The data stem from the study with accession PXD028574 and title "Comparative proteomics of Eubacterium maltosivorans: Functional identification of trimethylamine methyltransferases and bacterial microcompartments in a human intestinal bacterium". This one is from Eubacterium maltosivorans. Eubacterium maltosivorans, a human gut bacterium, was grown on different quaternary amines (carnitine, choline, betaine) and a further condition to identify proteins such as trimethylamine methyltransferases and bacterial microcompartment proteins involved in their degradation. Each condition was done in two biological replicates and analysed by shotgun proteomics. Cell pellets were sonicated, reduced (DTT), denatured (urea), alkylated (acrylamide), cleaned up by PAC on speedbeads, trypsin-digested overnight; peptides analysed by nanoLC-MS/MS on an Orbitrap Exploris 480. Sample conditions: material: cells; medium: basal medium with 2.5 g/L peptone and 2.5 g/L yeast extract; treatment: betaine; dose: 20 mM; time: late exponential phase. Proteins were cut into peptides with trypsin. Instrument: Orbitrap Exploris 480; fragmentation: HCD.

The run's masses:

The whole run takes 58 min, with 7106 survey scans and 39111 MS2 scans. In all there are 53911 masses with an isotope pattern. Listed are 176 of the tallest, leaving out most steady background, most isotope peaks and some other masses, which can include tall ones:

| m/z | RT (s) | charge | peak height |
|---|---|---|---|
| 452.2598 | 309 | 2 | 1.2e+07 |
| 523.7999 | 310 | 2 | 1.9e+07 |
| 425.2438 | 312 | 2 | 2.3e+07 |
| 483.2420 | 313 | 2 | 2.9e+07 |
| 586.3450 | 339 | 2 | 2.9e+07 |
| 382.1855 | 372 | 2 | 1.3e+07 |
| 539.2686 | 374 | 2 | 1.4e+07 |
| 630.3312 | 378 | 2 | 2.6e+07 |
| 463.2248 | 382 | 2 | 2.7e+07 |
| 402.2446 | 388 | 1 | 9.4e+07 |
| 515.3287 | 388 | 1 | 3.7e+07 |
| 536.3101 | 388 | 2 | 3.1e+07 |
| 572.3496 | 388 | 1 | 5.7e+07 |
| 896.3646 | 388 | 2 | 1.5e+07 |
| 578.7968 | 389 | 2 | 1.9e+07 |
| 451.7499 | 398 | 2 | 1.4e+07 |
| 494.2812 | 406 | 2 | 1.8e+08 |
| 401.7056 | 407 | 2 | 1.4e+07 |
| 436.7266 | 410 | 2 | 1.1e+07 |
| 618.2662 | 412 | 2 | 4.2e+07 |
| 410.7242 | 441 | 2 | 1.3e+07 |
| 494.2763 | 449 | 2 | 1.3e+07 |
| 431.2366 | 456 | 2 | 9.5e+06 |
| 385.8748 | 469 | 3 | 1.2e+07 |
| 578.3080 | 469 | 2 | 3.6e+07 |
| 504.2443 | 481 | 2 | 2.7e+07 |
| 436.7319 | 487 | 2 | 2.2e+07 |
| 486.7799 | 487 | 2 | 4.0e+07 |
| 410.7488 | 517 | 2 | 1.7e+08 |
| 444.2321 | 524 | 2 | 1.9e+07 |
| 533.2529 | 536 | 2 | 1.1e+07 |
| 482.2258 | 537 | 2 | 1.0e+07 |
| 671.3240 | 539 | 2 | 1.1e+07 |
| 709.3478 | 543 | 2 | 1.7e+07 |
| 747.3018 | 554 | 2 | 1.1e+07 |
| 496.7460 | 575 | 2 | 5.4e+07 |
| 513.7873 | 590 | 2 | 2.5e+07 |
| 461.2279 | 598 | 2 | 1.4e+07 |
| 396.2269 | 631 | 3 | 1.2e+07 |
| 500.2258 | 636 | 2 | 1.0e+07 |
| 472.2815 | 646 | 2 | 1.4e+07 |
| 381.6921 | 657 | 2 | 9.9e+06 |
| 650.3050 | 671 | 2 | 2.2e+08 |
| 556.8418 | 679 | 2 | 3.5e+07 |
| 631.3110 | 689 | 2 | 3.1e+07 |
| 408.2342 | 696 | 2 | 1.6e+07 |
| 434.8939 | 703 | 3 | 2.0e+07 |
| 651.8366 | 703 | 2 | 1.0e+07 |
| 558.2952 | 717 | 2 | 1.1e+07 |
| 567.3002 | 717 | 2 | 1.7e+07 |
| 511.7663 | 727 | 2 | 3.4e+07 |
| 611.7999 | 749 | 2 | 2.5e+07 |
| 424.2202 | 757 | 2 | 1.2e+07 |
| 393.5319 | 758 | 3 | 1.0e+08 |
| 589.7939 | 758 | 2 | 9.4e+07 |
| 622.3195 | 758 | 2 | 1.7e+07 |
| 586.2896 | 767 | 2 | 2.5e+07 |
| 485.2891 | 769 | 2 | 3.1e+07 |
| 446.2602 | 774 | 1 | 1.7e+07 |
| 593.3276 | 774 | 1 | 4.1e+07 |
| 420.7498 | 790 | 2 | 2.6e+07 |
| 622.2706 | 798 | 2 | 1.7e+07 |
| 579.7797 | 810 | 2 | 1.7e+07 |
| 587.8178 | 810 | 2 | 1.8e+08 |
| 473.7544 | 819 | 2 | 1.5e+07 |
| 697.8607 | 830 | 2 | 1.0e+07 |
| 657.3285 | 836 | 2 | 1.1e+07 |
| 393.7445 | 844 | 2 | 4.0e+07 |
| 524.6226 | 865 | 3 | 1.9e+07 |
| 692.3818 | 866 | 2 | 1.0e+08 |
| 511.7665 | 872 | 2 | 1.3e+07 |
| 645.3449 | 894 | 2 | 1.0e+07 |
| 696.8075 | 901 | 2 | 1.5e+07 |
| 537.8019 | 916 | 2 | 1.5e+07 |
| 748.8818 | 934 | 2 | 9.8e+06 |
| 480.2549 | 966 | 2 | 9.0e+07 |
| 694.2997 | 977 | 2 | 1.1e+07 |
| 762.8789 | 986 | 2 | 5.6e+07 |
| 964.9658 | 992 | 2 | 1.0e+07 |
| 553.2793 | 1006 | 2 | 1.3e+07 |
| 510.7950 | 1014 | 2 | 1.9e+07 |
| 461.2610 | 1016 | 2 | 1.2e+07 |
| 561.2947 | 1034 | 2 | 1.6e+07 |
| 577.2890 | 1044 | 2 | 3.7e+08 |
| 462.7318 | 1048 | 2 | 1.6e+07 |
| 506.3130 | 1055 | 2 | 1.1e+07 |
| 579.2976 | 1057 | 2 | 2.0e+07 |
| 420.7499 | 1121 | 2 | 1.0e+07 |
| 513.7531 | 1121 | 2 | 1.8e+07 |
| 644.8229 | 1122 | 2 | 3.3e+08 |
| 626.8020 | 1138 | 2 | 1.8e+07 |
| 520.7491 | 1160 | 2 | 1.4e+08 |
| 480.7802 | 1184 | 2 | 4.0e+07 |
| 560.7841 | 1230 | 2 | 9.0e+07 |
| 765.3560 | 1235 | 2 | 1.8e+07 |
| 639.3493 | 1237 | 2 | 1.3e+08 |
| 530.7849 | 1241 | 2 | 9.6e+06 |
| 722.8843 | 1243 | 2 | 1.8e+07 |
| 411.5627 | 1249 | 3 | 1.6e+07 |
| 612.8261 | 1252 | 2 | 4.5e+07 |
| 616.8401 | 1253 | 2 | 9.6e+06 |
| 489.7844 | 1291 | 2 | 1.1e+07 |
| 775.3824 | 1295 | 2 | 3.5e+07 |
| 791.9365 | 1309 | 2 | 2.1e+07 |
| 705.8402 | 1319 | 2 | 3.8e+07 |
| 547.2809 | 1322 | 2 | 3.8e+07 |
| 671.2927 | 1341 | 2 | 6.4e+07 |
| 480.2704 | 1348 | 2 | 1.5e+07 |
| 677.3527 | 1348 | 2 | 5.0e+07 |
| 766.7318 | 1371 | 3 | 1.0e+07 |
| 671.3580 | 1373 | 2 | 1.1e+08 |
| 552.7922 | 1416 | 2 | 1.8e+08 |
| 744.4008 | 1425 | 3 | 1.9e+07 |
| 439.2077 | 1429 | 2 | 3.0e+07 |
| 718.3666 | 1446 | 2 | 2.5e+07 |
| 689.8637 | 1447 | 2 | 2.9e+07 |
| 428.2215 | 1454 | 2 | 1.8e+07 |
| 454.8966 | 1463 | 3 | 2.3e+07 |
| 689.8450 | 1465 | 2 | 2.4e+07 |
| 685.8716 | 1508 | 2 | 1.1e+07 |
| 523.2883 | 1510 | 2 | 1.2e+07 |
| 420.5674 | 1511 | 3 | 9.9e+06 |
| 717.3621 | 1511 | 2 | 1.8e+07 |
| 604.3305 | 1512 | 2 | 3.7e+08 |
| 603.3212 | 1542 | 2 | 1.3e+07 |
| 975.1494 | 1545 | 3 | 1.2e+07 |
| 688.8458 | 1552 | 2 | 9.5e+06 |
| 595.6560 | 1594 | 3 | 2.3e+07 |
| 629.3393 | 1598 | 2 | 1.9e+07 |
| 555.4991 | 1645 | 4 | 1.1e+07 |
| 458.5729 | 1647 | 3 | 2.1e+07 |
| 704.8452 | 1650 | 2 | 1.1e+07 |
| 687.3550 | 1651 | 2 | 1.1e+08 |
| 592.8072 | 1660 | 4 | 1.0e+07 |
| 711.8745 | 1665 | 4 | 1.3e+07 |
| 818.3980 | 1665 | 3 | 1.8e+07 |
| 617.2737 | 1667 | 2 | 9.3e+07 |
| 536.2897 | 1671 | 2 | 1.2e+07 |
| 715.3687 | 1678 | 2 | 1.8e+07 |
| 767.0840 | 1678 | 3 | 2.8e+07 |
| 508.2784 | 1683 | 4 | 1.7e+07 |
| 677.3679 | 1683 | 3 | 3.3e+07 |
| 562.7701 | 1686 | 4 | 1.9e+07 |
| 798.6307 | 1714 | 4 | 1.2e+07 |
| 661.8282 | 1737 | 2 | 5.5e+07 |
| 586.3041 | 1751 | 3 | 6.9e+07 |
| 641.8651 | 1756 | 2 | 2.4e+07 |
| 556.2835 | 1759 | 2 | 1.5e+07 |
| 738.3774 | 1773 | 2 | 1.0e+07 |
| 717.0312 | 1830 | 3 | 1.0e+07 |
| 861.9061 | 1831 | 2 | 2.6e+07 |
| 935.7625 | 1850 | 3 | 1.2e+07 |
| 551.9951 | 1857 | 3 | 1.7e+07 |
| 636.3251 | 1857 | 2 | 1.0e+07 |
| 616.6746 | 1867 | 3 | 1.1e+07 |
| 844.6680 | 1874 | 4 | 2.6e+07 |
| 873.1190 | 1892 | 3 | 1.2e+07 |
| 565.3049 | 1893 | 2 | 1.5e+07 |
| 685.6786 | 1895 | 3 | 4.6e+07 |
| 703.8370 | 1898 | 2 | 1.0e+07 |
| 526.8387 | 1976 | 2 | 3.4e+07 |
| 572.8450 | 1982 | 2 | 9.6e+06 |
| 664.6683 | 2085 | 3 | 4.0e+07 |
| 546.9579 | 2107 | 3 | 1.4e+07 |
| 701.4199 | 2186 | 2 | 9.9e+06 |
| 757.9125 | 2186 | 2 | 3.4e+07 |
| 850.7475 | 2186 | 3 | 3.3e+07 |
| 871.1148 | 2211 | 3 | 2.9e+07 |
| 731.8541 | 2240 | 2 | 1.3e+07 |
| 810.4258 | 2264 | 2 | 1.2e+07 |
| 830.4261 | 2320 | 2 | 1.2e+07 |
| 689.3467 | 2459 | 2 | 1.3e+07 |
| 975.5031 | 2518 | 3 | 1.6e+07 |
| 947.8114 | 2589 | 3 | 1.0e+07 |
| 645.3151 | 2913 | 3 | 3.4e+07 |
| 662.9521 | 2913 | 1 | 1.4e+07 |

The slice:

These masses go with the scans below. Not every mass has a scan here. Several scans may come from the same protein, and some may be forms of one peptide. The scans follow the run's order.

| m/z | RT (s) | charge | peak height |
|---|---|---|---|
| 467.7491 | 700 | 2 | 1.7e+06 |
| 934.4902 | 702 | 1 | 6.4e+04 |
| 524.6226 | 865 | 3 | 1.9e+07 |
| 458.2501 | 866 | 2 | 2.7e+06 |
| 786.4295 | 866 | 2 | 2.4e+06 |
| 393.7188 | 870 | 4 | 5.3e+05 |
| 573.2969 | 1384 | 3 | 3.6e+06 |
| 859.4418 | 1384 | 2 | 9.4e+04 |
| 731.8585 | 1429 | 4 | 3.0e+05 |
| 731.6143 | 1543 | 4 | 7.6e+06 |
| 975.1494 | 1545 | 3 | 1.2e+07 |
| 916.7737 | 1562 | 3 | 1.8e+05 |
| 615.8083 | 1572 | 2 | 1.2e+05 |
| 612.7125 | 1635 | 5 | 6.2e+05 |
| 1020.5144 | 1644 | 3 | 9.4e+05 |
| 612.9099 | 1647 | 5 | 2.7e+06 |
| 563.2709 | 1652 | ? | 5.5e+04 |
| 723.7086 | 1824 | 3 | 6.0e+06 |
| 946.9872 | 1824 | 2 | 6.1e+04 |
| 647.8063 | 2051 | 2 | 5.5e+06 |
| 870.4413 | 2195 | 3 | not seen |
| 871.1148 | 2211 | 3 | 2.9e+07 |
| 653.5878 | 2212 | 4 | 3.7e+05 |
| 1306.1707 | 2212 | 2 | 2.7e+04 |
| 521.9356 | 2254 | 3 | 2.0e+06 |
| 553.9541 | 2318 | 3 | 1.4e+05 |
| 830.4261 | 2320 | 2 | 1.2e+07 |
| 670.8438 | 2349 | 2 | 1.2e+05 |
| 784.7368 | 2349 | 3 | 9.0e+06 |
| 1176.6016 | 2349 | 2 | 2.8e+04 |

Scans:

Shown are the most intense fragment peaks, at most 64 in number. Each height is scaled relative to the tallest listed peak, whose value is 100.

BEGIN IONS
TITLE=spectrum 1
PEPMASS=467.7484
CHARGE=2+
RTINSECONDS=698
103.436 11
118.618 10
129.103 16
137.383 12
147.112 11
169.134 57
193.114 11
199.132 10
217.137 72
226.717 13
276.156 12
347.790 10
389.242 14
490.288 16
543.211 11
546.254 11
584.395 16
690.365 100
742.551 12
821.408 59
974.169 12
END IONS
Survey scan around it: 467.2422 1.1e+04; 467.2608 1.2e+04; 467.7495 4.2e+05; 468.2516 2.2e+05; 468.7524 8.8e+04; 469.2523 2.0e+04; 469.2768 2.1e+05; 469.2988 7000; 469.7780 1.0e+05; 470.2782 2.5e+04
Possible identities:
1) IMAETLEK | 99%
Source protein: Glutamate decarboxylase (CPZ25_017700, A0A4P9CDW7)
Labelled peaks:
129.103,y1-H2O
147.112,y1
217.137,a2
276.156,y2
389.242,y3
490.288,y4
546.254,b5
690.365,y6
821.408,y7

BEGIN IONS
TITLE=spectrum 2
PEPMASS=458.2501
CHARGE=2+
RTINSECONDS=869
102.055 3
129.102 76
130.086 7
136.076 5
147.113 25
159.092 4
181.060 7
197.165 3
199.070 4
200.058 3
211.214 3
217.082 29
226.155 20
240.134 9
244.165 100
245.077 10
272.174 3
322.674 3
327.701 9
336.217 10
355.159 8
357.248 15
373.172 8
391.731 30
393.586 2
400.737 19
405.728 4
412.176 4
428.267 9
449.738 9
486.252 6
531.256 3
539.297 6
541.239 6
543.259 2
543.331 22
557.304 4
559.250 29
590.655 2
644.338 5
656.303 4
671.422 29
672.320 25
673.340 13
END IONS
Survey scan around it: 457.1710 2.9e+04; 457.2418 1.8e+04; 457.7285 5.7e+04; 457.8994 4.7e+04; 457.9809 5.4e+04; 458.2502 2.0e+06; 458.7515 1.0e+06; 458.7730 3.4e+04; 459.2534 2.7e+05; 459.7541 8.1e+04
Possible identities:
1) DEKWLPK | 99%
Source protein: Glutamate decarboxylase (CPZ25_017700, A0A4P9CDW7)
Labelled peaks:
102.055,Imm-E
129.102,y1-H2O
130.086,y1-NH3
147.113,y1
159.092,Imm-W
217.082,a2
226.155,y2-H2O
244.165,y2
245.077,b2
327.701,y5-NH3²⁺
336.217,y5²⁺
355.159,b3-H2O
357.248,y3
373.172,b3
391.731,y6-H2O²⁺
400.737,y6²⁺
428.267,int. KWL
449.738,parent-NH3²⁺
531.256,a4
541.239,b4-H2O
543.331,y4
557.304,int. EKWL
559.250,b4
671.422,y5

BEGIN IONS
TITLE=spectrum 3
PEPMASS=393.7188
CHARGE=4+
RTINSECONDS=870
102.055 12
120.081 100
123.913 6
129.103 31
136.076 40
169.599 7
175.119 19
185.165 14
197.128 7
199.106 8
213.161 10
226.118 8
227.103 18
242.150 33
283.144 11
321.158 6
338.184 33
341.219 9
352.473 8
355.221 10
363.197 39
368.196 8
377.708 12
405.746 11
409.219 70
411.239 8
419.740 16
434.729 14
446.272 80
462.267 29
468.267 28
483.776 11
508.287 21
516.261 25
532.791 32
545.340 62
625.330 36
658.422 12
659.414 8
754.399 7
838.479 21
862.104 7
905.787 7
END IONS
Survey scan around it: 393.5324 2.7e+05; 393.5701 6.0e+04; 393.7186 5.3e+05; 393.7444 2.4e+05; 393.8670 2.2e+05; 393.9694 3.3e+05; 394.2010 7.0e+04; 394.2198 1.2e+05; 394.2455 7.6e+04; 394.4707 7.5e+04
Possible identities:
1) LRKDPVEPEVAYR | 99%
Source protein: Glutamate decarboxylase (CPZ25_017700, A0A4P9CDW7)
Labelled peaks:
102.055,Imm-E
136.076,Imm-Y
175.119,y1
321.158,y2-NH3
338.184,y2
355.221,b6²⁺
409.219,y3
419.740,b7²⁺
468.267,b8²⁺
508.287,y4
532.791,b9²⁺
838.479,b7
Another precursor seems to contribute: GAIVGLTR [z=2] - b3 242.150, b4 341.219, y4 446.272, y5 545.340, y6 658.422

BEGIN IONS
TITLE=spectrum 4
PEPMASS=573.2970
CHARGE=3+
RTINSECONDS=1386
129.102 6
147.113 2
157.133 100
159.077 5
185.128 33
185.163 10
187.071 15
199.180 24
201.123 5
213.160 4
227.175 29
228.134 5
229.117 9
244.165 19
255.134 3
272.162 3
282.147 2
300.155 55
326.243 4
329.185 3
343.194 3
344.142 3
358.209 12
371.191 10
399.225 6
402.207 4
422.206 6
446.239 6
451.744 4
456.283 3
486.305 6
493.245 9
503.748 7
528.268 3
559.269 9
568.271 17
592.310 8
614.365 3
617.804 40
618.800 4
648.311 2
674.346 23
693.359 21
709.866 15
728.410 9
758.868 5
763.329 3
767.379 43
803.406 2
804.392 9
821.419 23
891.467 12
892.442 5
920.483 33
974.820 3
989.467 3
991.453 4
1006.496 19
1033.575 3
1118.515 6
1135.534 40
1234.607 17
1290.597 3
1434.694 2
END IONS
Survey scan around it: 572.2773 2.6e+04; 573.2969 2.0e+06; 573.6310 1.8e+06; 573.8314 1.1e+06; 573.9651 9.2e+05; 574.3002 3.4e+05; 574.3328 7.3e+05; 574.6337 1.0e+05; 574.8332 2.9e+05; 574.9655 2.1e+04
Possible identities:
1) ALDALVEDYNQKNPK | 99%
Source protein: Glutamate decarboxylase (CPZ25_017700, A0A4P9CDW7)
Labelled peaks:
129.102,y1-H2O
147.113,y1
157.133,a2
159.077,int. DA-CO
185.128,b2
185.163,int. LV-CO
187.071,int. DA
201.123,int. LD-CO
213.160,int. LV
229.117,int. LD
244.165,y2
272.162,a3
282.147,b3-H2O
300.155,b3
343.194,a4
358.209,y3
371.191,b4
399.225,int. DALV
446.239,y7²⁺
486.305,y4
503.748,y8²⁺
559.269,y9-H2O²⁺
568.271,y9²⁺
614.365,y5
617.804,y10²⁺
674.346,y11²⁺
709.866,y12²⁺
728.410,y6
758.868,y13-NH3²⁺
767.379,y13²⁺
891.467,y7
989.467,y8-NH3
1006.496,y8
1118.515,y9-NH3
1135.534,y9
1234.607,y10

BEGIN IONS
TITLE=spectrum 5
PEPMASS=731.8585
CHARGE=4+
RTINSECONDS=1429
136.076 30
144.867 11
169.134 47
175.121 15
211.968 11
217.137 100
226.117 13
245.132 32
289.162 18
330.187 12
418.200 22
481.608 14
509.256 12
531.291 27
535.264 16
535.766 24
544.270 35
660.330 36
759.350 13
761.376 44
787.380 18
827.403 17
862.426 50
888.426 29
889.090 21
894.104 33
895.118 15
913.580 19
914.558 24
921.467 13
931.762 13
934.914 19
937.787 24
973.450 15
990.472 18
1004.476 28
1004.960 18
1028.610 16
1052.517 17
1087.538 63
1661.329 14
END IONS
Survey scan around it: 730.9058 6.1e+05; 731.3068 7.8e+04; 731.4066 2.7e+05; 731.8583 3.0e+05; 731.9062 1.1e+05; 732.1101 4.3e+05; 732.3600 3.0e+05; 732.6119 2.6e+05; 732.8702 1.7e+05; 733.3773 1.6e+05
Possible identities:
1) IMAETLEKN(deam)AIDKSEYPQTTELENR | 70%
Source protein: Glutamate decarboxylase (CPZ25_017700, A0A4P9CDW7), if the peptide is right
Labelled peaks:
136.076,Imm-Y
175.121,y1
217.137,a2
226.117,int. PQ
245.132,b2
289.162,y2
418.200,y3
531.291,y4
535.264,y9-H2O²⁺
535.766,y9-NH3²⁺
544.270,y9²⁺
660.330,y5
761.376,y6
827.403,y21³⁺
862.426,y7
894.104,y23³⁺
937.787,y24³⁺
973.450,y8-NH3
990.472,y8
1004.960,y17²⁺
1087.538,y9

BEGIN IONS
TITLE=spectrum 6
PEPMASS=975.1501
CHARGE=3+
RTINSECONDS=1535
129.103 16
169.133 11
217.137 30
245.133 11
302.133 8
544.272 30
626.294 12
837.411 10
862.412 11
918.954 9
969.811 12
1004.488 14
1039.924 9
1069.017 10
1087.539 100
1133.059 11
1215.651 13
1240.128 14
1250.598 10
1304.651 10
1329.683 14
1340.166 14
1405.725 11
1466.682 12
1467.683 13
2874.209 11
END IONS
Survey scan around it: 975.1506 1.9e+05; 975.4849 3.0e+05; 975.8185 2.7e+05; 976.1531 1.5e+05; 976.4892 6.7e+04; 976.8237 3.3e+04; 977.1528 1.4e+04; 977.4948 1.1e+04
Possible identities:
1) IMAETLEKNAIDKSEYPQTTELENR | 90%
Source protein: Glutamate decarboxylase (CPZ25_017700, A0A4P9CDW7)
Labelled peaks:
217.137,a2
245.133,b2
544.272,y9²⁺
837.411,b15²⁺
862.412,y7
918.954,b16²⁺
1004.488,y17²⁺
1087.539,y9
1133.059,y19²⁺
1240.128,y21²⁺
1250.598,y10
1304.651,y22²⁺
1329.683,b12
1340.166,y23²⁺
1466.682,y12
1467.683,y12+i

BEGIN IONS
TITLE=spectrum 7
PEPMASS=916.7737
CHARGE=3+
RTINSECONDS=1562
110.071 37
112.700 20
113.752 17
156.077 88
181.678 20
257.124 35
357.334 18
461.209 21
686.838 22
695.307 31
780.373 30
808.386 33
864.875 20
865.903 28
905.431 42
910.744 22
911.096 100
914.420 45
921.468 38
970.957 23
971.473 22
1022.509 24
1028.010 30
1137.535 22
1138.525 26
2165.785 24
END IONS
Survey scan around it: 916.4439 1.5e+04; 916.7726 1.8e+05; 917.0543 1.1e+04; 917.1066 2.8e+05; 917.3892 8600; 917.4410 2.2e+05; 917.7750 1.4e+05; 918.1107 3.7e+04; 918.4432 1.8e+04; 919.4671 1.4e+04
Possible identities:
1) ELDEAHILPHGGDQVN(deam)NKGVYGFTH | 85%
Source protein: Glutamate decarboxylase (CPZ25_017700, A0A4P9CDW7)
Labelled peaks:
110.071,Imm-H
156.077,y1
257.124,y2
461.209,y4
695.307,b6
780.373,y7
808.386,b7
865.903,y16²⁺
905.431,y17-H2O²⁺
911.096,parent-NH3³⁺
914.420,y17²⁺
921.468,b8
970.957,y18²⁺
1022.509,y9
1137.535,y10

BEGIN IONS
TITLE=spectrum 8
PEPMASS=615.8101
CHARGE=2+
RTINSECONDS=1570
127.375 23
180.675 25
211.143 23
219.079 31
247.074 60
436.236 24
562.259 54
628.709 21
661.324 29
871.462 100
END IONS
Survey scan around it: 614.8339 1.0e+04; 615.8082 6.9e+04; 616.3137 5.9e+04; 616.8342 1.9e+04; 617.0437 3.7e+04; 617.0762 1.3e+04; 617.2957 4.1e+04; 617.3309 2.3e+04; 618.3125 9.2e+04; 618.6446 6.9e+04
Possible identities:
1) DMLPLVGDGASR | 90%
Source protein: M18 family aminopeptidase (CPZ25_019475, A0A4V1GMI5)
Labelled peaks:
211.143,int. LP
219.079,a2
247.074,b2
436.236,y9²⁺
562.259,y6
661.324,y7
871.462,y9

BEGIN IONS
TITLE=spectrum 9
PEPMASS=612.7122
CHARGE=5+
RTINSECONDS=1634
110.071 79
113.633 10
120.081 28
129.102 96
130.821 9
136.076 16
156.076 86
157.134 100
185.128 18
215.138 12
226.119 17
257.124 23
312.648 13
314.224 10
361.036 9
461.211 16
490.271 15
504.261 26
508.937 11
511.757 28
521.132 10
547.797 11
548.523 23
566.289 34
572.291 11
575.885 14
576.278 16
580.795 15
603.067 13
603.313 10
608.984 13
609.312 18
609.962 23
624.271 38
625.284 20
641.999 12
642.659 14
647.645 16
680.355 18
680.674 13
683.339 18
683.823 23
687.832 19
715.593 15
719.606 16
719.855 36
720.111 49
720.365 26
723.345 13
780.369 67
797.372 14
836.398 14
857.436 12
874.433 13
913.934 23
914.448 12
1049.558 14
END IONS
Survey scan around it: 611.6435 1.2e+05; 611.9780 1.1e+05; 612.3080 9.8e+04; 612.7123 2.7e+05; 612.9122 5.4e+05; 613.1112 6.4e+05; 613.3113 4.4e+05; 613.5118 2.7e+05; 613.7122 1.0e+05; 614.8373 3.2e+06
Relative to scan 7, the neutral mass is about 311.23 Da heavier. The peaks in common include that scan's y1, y2, y4 and y7.
Possible identities:
1) AIKELDEAHILPHGGDQVNNKGVYGFTH | 99%
Source protein: Glutamate decarboxylase (CPZ25_017700, A0A4P9CDW7)
Labelled peaks:
110.071,Imm-H
120.081,Imm-F
136.076,Imm-Y
156.076,y1
157.134,a2
185.128,b2
257.124,y2
312.648,y5²⁺
461.211,y4
504.261,b9²⁺
508.937,b14³⁺
511.757,y9²⁺
566.289,b16³⁺
575.885,y26⁵⁺
608.984,b17³⁺
609.312,parent-NH3⁵⁺
624.271,y5
641.999,b18³⁺
723.345,y6
780.369,y7
913.934,y17²⁺

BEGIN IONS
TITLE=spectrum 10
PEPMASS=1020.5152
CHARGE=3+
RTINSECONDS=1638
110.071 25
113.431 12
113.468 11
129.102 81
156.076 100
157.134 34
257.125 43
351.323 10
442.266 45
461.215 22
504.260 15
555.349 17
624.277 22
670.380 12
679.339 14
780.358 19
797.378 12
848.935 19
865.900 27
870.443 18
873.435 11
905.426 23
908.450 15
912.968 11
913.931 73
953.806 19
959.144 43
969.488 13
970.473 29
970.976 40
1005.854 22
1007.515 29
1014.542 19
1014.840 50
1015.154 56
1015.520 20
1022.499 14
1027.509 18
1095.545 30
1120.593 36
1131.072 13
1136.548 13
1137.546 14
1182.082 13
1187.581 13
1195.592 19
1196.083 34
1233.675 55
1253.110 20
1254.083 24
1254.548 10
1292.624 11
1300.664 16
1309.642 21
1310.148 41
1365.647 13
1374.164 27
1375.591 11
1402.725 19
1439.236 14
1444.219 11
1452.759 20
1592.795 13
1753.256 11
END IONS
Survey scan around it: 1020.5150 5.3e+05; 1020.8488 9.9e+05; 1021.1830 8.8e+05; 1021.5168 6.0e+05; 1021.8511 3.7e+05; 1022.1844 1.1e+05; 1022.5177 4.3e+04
The same neutral mass as scan 9, in a different charge state and at about the same time. The peaks in common include that scan's b9²⁺, y1, y2, y4, y5, y7 and y17²⁺.
Possible identities:
1) AIKELDEAHILPHGGDQVNNKGVYGFTH | 99%
Source protein: Glutamate decarboxylase (CPZ25_017700, A0A4P9CDW7)
Labelled peaks:
110.071,Imm-H
156.076,y1
157.134,a2
257.125,y2
442.266,b4
461.215,y4
504.260,b9²⁺
555.349,b5
624.277,y5
670.380,b6
780.358,y7
848.935,b16²⁺
905.426,y17-NH3²⁺
908.450,y8
912.968,b17²⁺
913.931,y17²⁺
959.144,y26³⁺
970.473,y18²⁺
970.976,y18²⁺+i
1007.515,b9
1014.840,parent-NH3³⁺
1022.499,y9
1095.545,y20²⁺
1120.593,b10
1131.072,y21²⁺
1136.548,y10
1137.546,y10+i
1195.592,y22²⁺
1233.675,b11
1253.110,y23²⁺
1309.642,y24²⁺
1310.148,y24²⁺+i
1365.647,y25-NH3²⁺
1374.164,y25²⁺
1444.219,b27-NH3²⁺

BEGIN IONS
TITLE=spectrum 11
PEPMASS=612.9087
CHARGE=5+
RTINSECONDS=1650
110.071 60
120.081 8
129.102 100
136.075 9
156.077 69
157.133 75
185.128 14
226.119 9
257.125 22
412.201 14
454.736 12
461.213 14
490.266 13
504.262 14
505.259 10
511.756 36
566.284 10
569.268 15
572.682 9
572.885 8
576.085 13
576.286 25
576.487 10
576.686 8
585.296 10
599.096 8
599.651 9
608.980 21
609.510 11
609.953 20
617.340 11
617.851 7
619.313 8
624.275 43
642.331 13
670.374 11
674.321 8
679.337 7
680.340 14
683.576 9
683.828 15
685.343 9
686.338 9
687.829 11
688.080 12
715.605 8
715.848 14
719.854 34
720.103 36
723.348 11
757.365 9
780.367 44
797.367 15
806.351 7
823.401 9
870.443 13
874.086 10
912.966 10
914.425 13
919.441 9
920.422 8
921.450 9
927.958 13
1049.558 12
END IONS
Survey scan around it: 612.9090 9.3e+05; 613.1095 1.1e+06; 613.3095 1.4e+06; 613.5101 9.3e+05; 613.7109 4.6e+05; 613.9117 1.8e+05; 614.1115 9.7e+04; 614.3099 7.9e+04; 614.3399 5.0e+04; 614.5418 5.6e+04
Compared with scan 9, this peptide measures about 0.98 Da heavier. Shared peaks include scan 9's b17³⁺, y1, y2, y4, y5, y6, y7 and y9²⁺. Shifted by that mass, divided by the ion's charge: scan 9's y17²⁺ to 914.425, y26⁵⁺ to 576.085.
Possible identities:
1) AIKELDEAHILPHGGDQVN(deam)NKGVYGFTH | 70%
2) AIKELDEAHILPHGGDQVNN(deam)KGVYGFTH | 30%
Same sequence; the site is what is uncertain.
Source protein: Glutamate decarboxylase (CPZ25_017700, A0A4P9CDW7)
Labelled peaks (first sequence):
110.071,Imm-H
120.081,Imm-F
136.075,Imm-Y
156.077,y1
157.133,a2
185.128,b2
257.125,y2
454.736,y8²⁺
461.213,y4
504.262,b9²⁺
511.756,y9²⁺
569.268,y10²⁺
576.085,y26⁵⁺
576.286,y26⁵⁺+i
576.487,y26⁵⁺+2i
576.686,y26⁵⁺+3i
608.980,b17³⁺
609.510,parent-NH3⁵⁺
609.953,y17³⁺
617.340,b11²⁺
624.275,y5
670.374,b6
674.321,y12-NH3²⁺
680.340,b19³⁺
685.343,y19³⁺
723.348,y6
780.367,y7
797.367,y15²⁺
912.966,b17²⁺
914.425,y17²⁺

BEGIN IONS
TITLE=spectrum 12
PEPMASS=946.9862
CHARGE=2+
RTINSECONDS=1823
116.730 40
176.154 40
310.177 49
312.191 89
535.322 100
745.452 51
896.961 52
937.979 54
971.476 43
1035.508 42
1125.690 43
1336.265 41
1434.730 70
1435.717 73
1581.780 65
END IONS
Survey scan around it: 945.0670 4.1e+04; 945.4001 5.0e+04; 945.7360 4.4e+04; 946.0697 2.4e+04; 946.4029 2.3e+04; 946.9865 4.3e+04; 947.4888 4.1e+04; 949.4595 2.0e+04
Possible identities:
1) TPIFGTEASDEPLPKYK | 90%
Source protein: Glutamate decarboxylase (CPZ25_017700, A0A4P9CDW7)
Labelled peaks:
310.177,y2
312.191,b3
535.322,y4
745.452,y6
937.979,parent-H2O²⁺
1434.730,y13
1581.780,y14

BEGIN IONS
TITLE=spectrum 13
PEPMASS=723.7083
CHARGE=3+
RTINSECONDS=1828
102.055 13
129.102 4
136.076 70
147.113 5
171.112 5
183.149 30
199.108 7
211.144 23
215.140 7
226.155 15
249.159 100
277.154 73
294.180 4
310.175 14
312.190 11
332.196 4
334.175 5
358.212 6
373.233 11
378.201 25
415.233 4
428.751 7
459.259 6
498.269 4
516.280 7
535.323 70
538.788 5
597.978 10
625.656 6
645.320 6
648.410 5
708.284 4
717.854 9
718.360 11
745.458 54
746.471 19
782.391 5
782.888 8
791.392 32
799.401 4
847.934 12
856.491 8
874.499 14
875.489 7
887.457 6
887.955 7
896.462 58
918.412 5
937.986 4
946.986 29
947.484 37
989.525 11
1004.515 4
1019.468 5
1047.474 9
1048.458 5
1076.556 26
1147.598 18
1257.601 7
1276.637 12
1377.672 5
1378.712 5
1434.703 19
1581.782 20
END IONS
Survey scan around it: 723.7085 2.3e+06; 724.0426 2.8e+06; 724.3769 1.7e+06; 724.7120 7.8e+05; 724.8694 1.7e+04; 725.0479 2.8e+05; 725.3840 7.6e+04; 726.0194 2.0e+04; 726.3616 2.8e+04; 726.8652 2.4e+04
Compared with scan 12, the neutral mass is about 276.15 Da heavier. The two peak together, so the shorter may have broken off the longer in the ion source. Recurring here: scan 12's y2, y4, y6, y13 and y14.
Possible identities:
1) YLTPIFGTEASDEPLPKYK | 99%
Source protein: Glutamate decarboxylase (CPZ25_017700, A0A4P9CDW7)
Labelled peaks:
102.055,Imm-E
129.102,y1-H2O
136.076,Imm-Y
147.113,y1
171.112,int. TP-CO
183.149,int. PI-CO
199.108,int. TP
211.144,int. PI
215.140,int. LT
226.155,int. PK
249.159,a2
277.154,b2
294.180,int. LTP-H2O
310.175,y2
312.190,int. LTP
358.212,int. PIF
373.233,y6²⁺
378.201,b3
415.233,int. PIFG
428.751,y7-H2O²⁺
459.259,int. TPIF
516.280,int. PIFGT
535.323,y4
538.788,y9²⁺
597.978,y16³⁺
645.320,int. PIFGTE
648.410,y5
717.854,y13²⁺
718.360,y13²⁺+i
745.458,y6
782.391,y14-H2O²⁺
782.888,y14-NH3²⁺
791.392,y14²⁺
847.934,y15²⁺
856.491,y7-H2O
874.499,y7
887.457,y16-H2O²⁺
887.955,y16-NH3²⁺
896.462,y16²⁺
937.986,y17-H2O²⁺
946.986,y17²⁺
947.484,y17²⁺+i
989.525,y8
1004.515,b9-H2O
1076.556,y9
1147.598,y10
1276.637,y11
1377.672,y12
1434.703,y13
1581.782,y14

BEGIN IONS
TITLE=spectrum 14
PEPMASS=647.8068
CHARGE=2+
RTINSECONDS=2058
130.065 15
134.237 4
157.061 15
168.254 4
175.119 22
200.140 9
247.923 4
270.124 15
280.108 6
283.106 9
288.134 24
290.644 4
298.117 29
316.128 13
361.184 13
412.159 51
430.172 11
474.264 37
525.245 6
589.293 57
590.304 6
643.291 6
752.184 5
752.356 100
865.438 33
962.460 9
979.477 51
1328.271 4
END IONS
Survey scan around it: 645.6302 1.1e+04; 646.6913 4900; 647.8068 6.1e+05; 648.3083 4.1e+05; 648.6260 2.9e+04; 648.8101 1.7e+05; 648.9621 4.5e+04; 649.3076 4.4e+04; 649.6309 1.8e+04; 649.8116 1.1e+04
Possible identities:
1) EWNLYDLADR | 99%
Source protein: Glutamate decarboxylase (CPZ25_017700, A0A4P9CDW7)
Labelled peaks:
175.119,y1
288.134,a2
298.117,b2-H2O
316.128,b2
361.184,y3
412.159,b3-H2O
430.172,b3
474.264,y4
525.245,b4-H2O
589.293,y5
752.356,y6
865.438,y7
962.460,y8-NH3
979.477,y8

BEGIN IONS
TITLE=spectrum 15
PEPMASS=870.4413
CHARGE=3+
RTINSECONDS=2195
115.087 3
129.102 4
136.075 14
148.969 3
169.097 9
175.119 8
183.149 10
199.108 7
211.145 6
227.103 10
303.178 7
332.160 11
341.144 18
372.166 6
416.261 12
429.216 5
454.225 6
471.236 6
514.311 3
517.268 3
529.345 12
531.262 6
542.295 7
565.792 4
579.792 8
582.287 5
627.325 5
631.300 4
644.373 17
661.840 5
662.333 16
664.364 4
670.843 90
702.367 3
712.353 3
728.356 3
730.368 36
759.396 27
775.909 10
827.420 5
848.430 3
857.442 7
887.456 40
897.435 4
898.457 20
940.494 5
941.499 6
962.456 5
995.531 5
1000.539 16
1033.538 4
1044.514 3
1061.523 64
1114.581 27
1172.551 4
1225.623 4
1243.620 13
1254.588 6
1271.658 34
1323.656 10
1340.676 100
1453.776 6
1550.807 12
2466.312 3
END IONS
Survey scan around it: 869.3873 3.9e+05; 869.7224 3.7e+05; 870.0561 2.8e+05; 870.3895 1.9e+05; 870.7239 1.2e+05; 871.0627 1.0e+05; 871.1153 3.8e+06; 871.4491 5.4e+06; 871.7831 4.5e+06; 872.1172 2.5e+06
Possible identities: not identified

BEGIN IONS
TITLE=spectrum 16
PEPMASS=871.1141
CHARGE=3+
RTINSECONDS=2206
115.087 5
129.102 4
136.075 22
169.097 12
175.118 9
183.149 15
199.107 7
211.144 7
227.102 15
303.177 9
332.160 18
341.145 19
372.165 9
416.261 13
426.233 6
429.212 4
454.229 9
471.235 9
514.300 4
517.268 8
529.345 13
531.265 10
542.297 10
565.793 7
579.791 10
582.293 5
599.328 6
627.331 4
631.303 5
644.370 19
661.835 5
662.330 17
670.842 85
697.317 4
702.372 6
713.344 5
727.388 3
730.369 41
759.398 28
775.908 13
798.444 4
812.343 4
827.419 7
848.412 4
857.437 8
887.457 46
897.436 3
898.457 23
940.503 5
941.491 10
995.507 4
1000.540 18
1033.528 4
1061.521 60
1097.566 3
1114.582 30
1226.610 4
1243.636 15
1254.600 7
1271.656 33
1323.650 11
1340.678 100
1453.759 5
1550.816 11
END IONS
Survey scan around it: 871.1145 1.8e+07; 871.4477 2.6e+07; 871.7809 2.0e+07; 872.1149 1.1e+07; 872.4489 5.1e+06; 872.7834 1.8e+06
Possible identities:
1) MKGWQVPAYPLPENLQDDIIQR | 99%
Source protein: Glutamate decarboxylase (CPZ25_017700, A0A4P9CDW7)
Labelled peaks:
136.075,Imm-Y
169.097,int. PA
175.118,y1
183.149,int. PL-CO
199.107,int. PE-CO
211.144,int. PL
227.102,int. PE
303.177,y2
332.160,int. PAY
341.145,int. PEN
372.165,int. GWQ
416.261,y3
429.212,int. PAYP
454.229,int. LPEN
471.235,int. GWQV
529.345,y4
531.265,b9²⁺
542.297,int. PAYPL
579.791,b10²⁺
627.331,b11-H2O²⁺
631.303,b5
644.370,y5
661.835,y11-H2O²⁺
662.330,y11-NH3²⁺
670.842,y11²⁺
697.317,int. PENLQD
702.372,a6
713.344,b6-NH3
727.388,y12²⁺
730.369,b6
759.398,y6
775.908,y13²⁺
827.419,b7
857.437,y14²⁺
887.457,y7
898.457,b8
941.491,y16²⁺
1000.540,y8
1033.528,a9
1061.521,b9
1114.582,y9
1243.636,y10
1271.656,b11
1323.650,y11-NH3
1340.678,y11
1453.759,y12
1550.816,y13

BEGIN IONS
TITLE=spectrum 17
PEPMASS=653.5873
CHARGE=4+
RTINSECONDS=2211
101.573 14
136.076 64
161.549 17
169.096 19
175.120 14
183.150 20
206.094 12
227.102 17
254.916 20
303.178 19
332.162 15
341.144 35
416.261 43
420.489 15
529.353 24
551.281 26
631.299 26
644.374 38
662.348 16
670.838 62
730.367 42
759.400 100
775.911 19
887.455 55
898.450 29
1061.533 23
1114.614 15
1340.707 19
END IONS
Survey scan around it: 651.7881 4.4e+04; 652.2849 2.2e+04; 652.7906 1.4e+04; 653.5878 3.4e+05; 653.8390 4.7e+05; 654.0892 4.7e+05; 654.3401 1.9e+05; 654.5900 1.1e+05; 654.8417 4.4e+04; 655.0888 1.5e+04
The same neutral mass as scan 16, in a different charge state and at about the same time. Shared peaks include that scan's y3, y4, y5, y6, y7, y11, y11²⁺ and y13²⁺.
Possible identities:
1) MKGWQVPAYPLPENLQDDIIQR | 99%
Source protein: Glutamate decarboxylase (CPZ25_017700, A0A4P9CDW7)
Labelled peaks:
136.076,Imm-Y
169.096,int. PA
175.120,y1
227.102,int. PE
303.178,y2
332.162,int. PAY
341.144,int. PEN
416.261,y3
529.353,y4
551.281,int. PLPEN
631.299,b5
644.374,y5
670.838,y11²⁺
730.367,b6
759.400,y6
775.911,y13²⁺
887.455,y7
898.450,b8
1061.533,b9
1340.707,y11

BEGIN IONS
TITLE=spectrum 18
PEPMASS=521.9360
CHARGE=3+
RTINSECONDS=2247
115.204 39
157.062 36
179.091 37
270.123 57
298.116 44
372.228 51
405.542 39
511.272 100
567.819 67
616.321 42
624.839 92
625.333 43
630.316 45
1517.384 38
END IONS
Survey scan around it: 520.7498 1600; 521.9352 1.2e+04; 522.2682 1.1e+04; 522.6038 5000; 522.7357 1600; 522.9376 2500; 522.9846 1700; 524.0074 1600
Possible identities:
1) EWNLYDLADRIR | 90%
Source protein: Glutamate decarboxylase (CPZ25_017700, A0A4P9CDW7)
Labelled peaks:
298.116,b2-H2O
372.228,y6²⁺
511.272,y8²⁺
567.819,y9²⁺
616.321,y10-NH3²⁺
624.839,y10²⁺

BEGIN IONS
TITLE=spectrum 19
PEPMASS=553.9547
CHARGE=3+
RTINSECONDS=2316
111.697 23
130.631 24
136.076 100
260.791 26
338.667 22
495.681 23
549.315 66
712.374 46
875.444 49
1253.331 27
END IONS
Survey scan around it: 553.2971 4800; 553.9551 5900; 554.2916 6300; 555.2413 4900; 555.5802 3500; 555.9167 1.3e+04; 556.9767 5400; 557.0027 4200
Possible identities:
1) SASQIIGQYYNFLR | 60%
Source protein: Glutamate decarboxylase (CPZ25_017700, A0A4P9CDW7), if the peptide is right
Labelled peaks:
136.076,Imm-Y
549.315,y4
712.374,y5
875.444,y6

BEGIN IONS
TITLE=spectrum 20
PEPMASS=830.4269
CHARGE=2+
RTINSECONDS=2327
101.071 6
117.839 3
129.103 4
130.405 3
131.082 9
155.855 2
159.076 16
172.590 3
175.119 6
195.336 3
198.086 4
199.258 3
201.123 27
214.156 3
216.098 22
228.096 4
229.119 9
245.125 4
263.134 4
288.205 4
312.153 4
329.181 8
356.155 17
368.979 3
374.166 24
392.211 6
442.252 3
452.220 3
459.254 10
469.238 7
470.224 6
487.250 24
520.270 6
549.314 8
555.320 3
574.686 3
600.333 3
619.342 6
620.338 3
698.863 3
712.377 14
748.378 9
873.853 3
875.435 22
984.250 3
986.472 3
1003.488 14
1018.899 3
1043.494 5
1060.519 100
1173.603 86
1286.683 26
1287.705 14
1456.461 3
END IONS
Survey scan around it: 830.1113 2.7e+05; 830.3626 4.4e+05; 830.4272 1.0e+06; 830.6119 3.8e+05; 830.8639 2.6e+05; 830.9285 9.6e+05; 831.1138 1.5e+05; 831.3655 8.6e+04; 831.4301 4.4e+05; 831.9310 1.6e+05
Possible identities:
1) SASQIIGQYYNFLR | 99%
Source protein: Glutamate decarboxylase (CPZ25_017700, A0A4P9CDW7)
Labelled peaks:
101.071,Imm-Q
131.082,a2
159.076,b2
175.119,y1
198.086,int. SQ-H2O
216.098,int. SQ
228.096,b3-H2O
288.205,y2
329.181,int. SQI
356.155,b4-H2O
374.166,b4
459.254,a5
469.238,b5-H2O
470.224,b5-NH3
487.250,b5
549.314,y4
600.333,b6
712.377,y5
875.435,y6
986.472,y7-NH3
1043.494,y8-NH3
1060.519,y8
1173.603,y9
1286.683,y10

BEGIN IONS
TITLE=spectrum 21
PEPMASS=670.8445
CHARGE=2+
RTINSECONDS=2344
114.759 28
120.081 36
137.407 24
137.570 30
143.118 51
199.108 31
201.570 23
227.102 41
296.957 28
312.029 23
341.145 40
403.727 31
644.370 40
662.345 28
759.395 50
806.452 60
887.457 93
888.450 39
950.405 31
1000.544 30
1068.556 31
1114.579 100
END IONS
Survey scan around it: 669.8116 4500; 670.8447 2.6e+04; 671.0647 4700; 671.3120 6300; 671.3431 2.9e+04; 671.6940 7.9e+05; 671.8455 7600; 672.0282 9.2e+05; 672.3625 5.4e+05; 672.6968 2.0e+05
Against scan 17, the neutral mass is about 1270.65 Da lighter. The peaks in common include scan 17's y5, y6 and y7.
Possible identities:
1) PENLQDDIIQR | 99%
Source protein: Glutamate decarboxylase (CPZ25_017700, A0A4P9CDW7)
Labelled peaks:
199.108,a2
227.102,b2
341.145,b3
644.370,y5
759.395,y6
887.457,y7
1000.544,y8
1114.579,y9

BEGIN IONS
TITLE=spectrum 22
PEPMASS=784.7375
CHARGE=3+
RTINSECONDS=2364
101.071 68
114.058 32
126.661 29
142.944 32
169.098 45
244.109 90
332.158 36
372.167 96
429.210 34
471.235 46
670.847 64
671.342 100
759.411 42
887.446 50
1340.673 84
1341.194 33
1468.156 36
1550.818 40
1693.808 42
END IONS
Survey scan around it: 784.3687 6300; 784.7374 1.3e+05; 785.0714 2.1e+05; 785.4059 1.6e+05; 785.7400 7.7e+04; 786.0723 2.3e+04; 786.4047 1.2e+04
Relative to scan 17, the neutral mass is about 259.13 Da lighter. Recurring here: scan 17's y6, y7 and y11²⁺. Shifted by that mass: scan 17's b5 to 372.167 (b3 here), b6 to 471.235 (b4 here).
Possible identities:
1) GWQVPAYPLPENLQDDIIQR | 90%
Source protein: Glutamate decarboxylase (CPZ25_017700, A0A4P9CDW7)
Labelled peaks:
101.071,Imm-Q
169.098,int. PA
244.109,b2
372.167,b3
429.210,int. PAYP
471.235,b4
670.847,y11²⁺
759.411,y6
887.446,y7
1340.673,y11
1550.818,y13

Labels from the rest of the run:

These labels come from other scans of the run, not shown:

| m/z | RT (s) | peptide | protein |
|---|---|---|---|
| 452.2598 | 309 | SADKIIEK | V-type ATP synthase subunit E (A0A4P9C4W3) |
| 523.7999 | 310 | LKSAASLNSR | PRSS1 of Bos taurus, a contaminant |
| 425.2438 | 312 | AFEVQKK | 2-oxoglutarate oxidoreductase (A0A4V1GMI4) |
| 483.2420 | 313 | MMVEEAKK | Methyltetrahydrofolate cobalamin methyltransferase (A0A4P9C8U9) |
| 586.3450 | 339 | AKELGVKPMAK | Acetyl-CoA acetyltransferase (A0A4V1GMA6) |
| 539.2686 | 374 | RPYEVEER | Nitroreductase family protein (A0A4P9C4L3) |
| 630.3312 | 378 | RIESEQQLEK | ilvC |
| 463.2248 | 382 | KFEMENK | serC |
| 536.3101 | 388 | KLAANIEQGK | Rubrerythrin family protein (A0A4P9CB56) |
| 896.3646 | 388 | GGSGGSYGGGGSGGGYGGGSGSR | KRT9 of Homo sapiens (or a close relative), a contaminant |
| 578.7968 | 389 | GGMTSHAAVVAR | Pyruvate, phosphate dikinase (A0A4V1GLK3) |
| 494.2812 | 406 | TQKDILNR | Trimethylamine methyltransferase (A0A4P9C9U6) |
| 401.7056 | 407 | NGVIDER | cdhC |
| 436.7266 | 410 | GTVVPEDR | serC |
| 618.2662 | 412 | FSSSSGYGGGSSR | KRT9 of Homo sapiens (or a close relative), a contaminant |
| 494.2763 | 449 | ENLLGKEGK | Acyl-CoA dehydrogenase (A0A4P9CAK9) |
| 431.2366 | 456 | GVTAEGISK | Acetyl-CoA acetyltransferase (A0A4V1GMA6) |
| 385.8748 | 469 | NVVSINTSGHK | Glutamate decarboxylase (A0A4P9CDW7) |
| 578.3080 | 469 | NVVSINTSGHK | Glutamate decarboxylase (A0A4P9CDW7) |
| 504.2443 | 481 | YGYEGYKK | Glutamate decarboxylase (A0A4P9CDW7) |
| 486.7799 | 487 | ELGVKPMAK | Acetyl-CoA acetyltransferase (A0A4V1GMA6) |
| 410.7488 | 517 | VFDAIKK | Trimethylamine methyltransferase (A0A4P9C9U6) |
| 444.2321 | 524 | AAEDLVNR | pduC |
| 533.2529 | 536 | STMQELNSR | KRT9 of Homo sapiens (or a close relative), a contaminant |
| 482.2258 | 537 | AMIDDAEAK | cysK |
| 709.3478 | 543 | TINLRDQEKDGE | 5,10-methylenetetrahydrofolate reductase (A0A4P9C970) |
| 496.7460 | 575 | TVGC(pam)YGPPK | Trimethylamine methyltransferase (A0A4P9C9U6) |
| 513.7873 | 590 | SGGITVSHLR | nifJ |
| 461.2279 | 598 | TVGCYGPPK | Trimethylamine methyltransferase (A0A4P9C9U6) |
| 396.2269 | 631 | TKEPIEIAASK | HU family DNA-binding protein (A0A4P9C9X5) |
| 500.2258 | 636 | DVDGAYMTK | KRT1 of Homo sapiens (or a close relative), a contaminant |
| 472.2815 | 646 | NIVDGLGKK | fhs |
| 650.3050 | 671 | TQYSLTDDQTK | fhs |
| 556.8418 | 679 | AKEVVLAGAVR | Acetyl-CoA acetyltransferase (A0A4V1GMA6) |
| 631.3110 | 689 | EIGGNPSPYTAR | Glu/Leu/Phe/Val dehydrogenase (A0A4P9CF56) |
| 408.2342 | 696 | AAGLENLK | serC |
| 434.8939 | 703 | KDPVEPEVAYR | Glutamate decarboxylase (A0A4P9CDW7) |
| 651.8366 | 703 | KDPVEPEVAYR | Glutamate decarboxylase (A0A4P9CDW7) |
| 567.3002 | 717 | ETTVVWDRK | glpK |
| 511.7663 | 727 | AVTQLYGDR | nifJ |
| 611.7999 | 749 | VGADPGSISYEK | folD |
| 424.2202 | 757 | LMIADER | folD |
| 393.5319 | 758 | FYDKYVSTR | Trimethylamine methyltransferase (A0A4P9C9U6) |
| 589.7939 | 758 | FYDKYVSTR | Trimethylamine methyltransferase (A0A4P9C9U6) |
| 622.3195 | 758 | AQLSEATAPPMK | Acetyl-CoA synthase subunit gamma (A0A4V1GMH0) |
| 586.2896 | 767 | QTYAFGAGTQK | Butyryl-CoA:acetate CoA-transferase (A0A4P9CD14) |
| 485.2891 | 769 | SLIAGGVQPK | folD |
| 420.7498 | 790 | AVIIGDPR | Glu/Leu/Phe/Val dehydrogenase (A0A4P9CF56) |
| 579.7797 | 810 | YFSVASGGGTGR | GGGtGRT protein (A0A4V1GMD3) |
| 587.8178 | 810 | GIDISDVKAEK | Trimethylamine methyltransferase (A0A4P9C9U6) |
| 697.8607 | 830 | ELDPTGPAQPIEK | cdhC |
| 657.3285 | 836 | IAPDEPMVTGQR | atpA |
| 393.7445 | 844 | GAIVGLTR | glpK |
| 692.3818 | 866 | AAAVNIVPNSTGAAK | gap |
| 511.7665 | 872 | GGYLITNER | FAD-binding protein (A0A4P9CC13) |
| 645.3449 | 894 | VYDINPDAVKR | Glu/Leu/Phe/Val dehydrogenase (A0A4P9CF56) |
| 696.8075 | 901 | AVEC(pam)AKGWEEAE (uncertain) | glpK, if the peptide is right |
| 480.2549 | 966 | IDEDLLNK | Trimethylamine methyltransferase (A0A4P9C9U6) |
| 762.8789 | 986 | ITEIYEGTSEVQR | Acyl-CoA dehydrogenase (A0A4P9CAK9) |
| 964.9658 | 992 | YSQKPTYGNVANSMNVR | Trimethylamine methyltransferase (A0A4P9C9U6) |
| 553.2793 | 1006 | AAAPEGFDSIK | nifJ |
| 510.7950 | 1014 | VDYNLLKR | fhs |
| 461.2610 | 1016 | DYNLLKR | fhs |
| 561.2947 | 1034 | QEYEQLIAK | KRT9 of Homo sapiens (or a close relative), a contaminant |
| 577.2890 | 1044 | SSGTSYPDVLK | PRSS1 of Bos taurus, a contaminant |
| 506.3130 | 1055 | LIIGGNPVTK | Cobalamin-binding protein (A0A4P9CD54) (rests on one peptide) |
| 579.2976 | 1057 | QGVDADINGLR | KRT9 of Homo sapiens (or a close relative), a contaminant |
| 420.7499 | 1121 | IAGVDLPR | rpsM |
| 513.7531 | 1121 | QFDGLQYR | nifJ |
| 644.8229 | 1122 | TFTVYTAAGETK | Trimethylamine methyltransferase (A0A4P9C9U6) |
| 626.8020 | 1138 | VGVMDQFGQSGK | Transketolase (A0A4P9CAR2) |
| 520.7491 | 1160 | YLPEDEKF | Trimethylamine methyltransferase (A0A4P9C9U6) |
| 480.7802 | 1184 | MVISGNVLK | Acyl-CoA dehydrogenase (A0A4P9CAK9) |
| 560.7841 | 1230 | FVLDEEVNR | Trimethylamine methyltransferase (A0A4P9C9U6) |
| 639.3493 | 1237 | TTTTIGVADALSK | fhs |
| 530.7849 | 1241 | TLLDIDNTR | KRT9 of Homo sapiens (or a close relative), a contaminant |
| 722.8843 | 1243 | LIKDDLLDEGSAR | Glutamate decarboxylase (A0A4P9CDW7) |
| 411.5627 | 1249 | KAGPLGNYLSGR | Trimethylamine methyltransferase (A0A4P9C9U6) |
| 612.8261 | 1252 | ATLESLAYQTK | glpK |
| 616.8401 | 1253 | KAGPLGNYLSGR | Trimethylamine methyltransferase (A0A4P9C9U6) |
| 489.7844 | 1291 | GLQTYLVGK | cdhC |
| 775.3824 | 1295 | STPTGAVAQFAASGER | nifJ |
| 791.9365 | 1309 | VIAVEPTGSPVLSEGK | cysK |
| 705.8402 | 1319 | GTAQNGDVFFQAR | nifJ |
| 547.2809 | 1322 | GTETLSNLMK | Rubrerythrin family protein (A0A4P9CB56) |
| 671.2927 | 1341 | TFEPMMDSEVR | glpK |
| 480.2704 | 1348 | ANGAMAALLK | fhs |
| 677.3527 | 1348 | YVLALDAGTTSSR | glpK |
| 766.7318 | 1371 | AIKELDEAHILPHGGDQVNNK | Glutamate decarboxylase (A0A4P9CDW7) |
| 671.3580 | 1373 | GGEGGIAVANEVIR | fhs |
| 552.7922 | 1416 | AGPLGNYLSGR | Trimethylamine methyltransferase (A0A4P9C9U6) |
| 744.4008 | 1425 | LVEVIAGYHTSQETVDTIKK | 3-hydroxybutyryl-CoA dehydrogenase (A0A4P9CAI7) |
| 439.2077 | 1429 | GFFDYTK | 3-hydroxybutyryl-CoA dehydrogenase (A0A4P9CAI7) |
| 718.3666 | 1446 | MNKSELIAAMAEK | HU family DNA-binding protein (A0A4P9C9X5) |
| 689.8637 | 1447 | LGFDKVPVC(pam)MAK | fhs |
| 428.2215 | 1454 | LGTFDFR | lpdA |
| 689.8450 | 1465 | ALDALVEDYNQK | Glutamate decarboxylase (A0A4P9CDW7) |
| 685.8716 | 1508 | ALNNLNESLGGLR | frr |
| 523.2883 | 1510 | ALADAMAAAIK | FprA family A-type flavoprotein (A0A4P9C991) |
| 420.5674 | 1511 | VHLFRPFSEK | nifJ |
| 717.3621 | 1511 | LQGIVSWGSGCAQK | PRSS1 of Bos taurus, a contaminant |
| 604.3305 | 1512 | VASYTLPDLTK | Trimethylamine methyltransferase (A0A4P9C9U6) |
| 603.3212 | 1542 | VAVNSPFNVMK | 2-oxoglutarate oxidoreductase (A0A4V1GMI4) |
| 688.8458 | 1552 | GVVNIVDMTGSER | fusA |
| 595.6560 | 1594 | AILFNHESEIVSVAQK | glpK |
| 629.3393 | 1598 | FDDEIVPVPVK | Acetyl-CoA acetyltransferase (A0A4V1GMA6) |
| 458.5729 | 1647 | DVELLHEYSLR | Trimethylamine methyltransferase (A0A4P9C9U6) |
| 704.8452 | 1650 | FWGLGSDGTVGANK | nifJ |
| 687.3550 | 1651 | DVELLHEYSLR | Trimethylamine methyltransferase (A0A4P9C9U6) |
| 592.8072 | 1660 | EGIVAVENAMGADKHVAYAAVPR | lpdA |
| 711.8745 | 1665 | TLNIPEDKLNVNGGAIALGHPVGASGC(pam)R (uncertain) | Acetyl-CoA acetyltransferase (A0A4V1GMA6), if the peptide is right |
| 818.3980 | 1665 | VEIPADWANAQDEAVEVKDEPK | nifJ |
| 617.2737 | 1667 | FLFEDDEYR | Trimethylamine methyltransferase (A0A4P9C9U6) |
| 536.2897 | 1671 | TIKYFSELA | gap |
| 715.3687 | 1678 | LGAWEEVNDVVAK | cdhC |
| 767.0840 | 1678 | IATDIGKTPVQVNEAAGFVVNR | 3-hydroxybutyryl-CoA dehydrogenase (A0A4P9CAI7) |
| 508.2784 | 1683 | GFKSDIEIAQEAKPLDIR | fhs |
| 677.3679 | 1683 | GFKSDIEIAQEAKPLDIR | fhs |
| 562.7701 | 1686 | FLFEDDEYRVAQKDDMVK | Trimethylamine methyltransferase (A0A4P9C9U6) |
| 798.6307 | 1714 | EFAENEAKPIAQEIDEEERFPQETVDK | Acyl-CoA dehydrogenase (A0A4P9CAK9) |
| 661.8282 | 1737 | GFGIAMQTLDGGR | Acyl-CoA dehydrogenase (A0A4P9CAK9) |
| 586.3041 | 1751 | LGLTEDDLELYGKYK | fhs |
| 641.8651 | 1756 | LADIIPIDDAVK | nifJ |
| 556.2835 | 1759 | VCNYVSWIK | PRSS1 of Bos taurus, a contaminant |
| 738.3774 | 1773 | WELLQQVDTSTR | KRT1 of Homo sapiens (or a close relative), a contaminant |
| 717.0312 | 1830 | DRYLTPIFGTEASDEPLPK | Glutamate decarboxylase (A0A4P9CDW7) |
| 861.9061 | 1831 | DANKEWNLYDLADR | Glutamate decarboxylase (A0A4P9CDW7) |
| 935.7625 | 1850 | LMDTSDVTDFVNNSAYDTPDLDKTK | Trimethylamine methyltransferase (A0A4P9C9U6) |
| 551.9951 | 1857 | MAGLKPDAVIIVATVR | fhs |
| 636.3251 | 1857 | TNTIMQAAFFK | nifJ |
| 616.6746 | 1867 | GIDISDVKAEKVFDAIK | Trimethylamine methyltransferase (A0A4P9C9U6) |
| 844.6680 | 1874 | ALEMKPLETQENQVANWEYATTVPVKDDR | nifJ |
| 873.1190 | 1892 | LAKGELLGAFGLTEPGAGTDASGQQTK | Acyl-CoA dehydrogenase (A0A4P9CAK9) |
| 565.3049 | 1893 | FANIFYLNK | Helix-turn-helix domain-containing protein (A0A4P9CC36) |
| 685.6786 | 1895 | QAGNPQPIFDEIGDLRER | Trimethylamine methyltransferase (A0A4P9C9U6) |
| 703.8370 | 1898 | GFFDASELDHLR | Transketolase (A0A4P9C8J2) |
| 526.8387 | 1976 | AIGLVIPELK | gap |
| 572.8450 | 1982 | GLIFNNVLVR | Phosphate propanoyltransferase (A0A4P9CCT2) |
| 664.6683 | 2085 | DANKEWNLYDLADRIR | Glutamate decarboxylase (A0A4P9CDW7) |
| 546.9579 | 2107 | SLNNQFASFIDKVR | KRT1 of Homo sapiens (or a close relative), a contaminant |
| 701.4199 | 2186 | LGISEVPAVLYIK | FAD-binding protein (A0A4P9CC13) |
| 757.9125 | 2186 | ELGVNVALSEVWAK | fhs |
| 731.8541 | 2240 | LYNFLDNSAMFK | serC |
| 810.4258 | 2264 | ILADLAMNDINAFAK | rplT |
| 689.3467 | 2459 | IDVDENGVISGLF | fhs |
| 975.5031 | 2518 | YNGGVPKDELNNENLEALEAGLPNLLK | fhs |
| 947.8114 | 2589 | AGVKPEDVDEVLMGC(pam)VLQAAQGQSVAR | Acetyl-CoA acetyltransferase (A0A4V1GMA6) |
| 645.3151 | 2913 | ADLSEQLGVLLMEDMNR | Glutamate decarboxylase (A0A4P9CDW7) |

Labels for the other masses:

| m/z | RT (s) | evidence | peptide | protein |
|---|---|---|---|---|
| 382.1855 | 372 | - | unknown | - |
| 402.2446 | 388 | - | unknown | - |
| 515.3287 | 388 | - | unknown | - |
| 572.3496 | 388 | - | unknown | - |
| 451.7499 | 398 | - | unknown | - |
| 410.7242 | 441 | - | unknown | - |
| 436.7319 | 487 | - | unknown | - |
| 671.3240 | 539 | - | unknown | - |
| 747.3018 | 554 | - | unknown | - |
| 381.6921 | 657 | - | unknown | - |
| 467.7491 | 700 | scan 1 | IMAETLEK | Glutamate decarboxylase (A0A4P9CDW7) |
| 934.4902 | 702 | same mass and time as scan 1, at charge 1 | IMAETLEK | Glutamate decarboxylase (A0A4P9CDW7) |
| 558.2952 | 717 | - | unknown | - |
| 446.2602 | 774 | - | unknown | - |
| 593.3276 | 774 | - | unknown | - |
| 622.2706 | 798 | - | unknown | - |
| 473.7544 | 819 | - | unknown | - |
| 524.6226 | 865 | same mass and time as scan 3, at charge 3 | LRKDPVEPEVAYR | Glutamate decarboxylase (A0A4P9CDW7) |
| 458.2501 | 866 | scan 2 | DEKWLPK | Glutamate decarboxylase (A0A4P9CDW7) |
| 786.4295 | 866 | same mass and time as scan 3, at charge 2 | LRKDPVEPEVAYR | Glutamate decarboxylase (A0A4P9CDW7) |
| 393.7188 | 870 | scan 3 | LRKDPVEPEVAYR | Glutamate decarboxylase (A0A4P9CDW7) |
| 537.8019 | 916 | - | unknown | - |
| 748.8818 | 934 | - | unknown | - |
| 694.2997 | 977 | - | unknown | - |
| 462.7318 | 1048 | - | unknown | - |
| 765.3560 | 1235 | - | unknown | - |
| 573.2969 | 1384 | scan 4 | ALDALVEDYNQKNPK | Glutamate decarboxylase (A0A4P9CDW7) |
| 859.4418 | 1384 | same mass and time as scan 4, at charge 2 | ALDALVEDYNQKNPK | Glutamate decarboxylase (A0A4P9CDW7) |
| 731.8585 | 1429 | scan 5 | IMAETLEKN(deam)AIDKSEYPQTTELENR (uncertain) | Glutamate decarboxylase (A0A4P9CDW7), if the peptide is right |
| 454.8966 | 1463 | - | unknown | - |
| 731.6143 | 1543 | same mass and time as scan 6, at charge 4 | IMAETLEKNAIDKSEYPQTTELENR | Glutamate decarboxylase (A0A4P9CDW7) |
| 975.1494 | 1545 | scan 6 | IMAETLEKNAIDKSEYPQTTELENR | Glutamate decarboxylase (A0A4P9CDW7) |
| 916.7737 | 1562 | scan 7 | ELDEAHILPHGGDQVN(deam)NKGVYGFTH | Glutamate decarboxylase (A0A4P9CDW7) |
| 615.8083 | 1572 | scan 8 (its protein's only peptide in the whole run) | DMLPLVGDGASR | M18 family aminopeptidase (A0A4V1GMI5) (rests on one peptide) |
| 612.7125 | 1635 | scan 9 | AIKELDEAHILPHGGDQVNNKGVYGFTH | Glutamate decarboxylase (A0A4P9CDW7) |
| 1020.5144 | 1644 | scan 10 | AIKELDEAHILPHGGDQVNNKGVYGFTH | Glutamate decarboxylase (A0A4P9CDW7) |
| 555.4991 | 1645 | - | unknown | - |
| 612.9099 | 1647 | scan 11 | AIKELDEAHILPHGGDQVN(deam)NKGVYGFTH (site uncertain) | Glutamate decarboxylase (A0A4P9CDW7) |
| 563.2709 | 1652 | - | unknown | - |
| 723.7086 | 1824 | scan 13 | YLTPIFGTEASDEPLPKYK | Glutamate decarboxylase (A0A4P9CDW7) |
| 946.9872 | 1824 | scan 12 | TPIFGTEASDEPLPKYK | Glutamate decarboxylase (A0A4P9CDW7) |
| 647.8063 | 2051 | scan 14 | EWNLYDLADR | Glutamate decarboxylase (A0A4P9CDW7) |
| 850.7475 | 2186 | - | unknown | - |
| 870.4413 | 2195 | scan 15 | unknown | - |
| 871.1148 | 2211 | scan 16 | MKGWQVPAYPLPENLQDDIIQR | Glutamate decarboxylase (A0A4P9CDW7) |
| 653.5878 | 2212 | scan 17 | MKGWQVPAYPLPENLQDDIIQR | Glutamate decarboxylase (A0A4P9CDW7) |
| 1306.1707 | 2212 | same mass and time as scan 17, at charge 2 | MKGWQVPAYPLPENLQDDIIQR | Glutamate decarboxylase (A0A4P9CDW7) |
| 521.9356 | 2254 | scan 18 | EWNLYDLADRIR | Glutamate decarboxylase (A0A4P9CDW7) |
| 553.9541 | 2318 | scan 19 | SASQIIGQYYNFLR (uncertain) | Glutamate decarboxylase (A0A4P9CDW7), if the peptide is right |
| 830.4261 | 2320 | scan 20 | SASQIIGQYYNFLR | Glutamate decarboxylase (A0A4P9CDW7) |
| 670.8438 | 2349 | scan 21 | PENLQDDIIQR | Glutamate decarboxylase (A0A4P9CDW7) |
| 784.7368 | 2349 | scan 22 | GWQVPAYPLPENLQDDIIQR | Glutamate decarboxylase (A0A4P9CDW7) |
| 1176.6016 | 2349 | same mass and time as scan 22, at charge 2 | GWQVPAYPLPENLQDDIIQR | Glutamate decarboxylase (A0A4P9CDW7) |
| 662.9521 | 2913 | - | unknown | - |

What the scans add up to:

- Scans 1, 2, 3, 4, 6, 7, 9, 10, 11, 12, 13, 14, 16, 17, 18, 20, 21 and 22: 15 peptides of Glutamate decarboxylase (CPZ25_017700, A0A4P9CDW7). These scans cover residues 15-46, 77-101, 225-239, 295-301, 324-337, 390-423 and 445-472 of its 472 residues. Scans 5 and 19 may belong here too.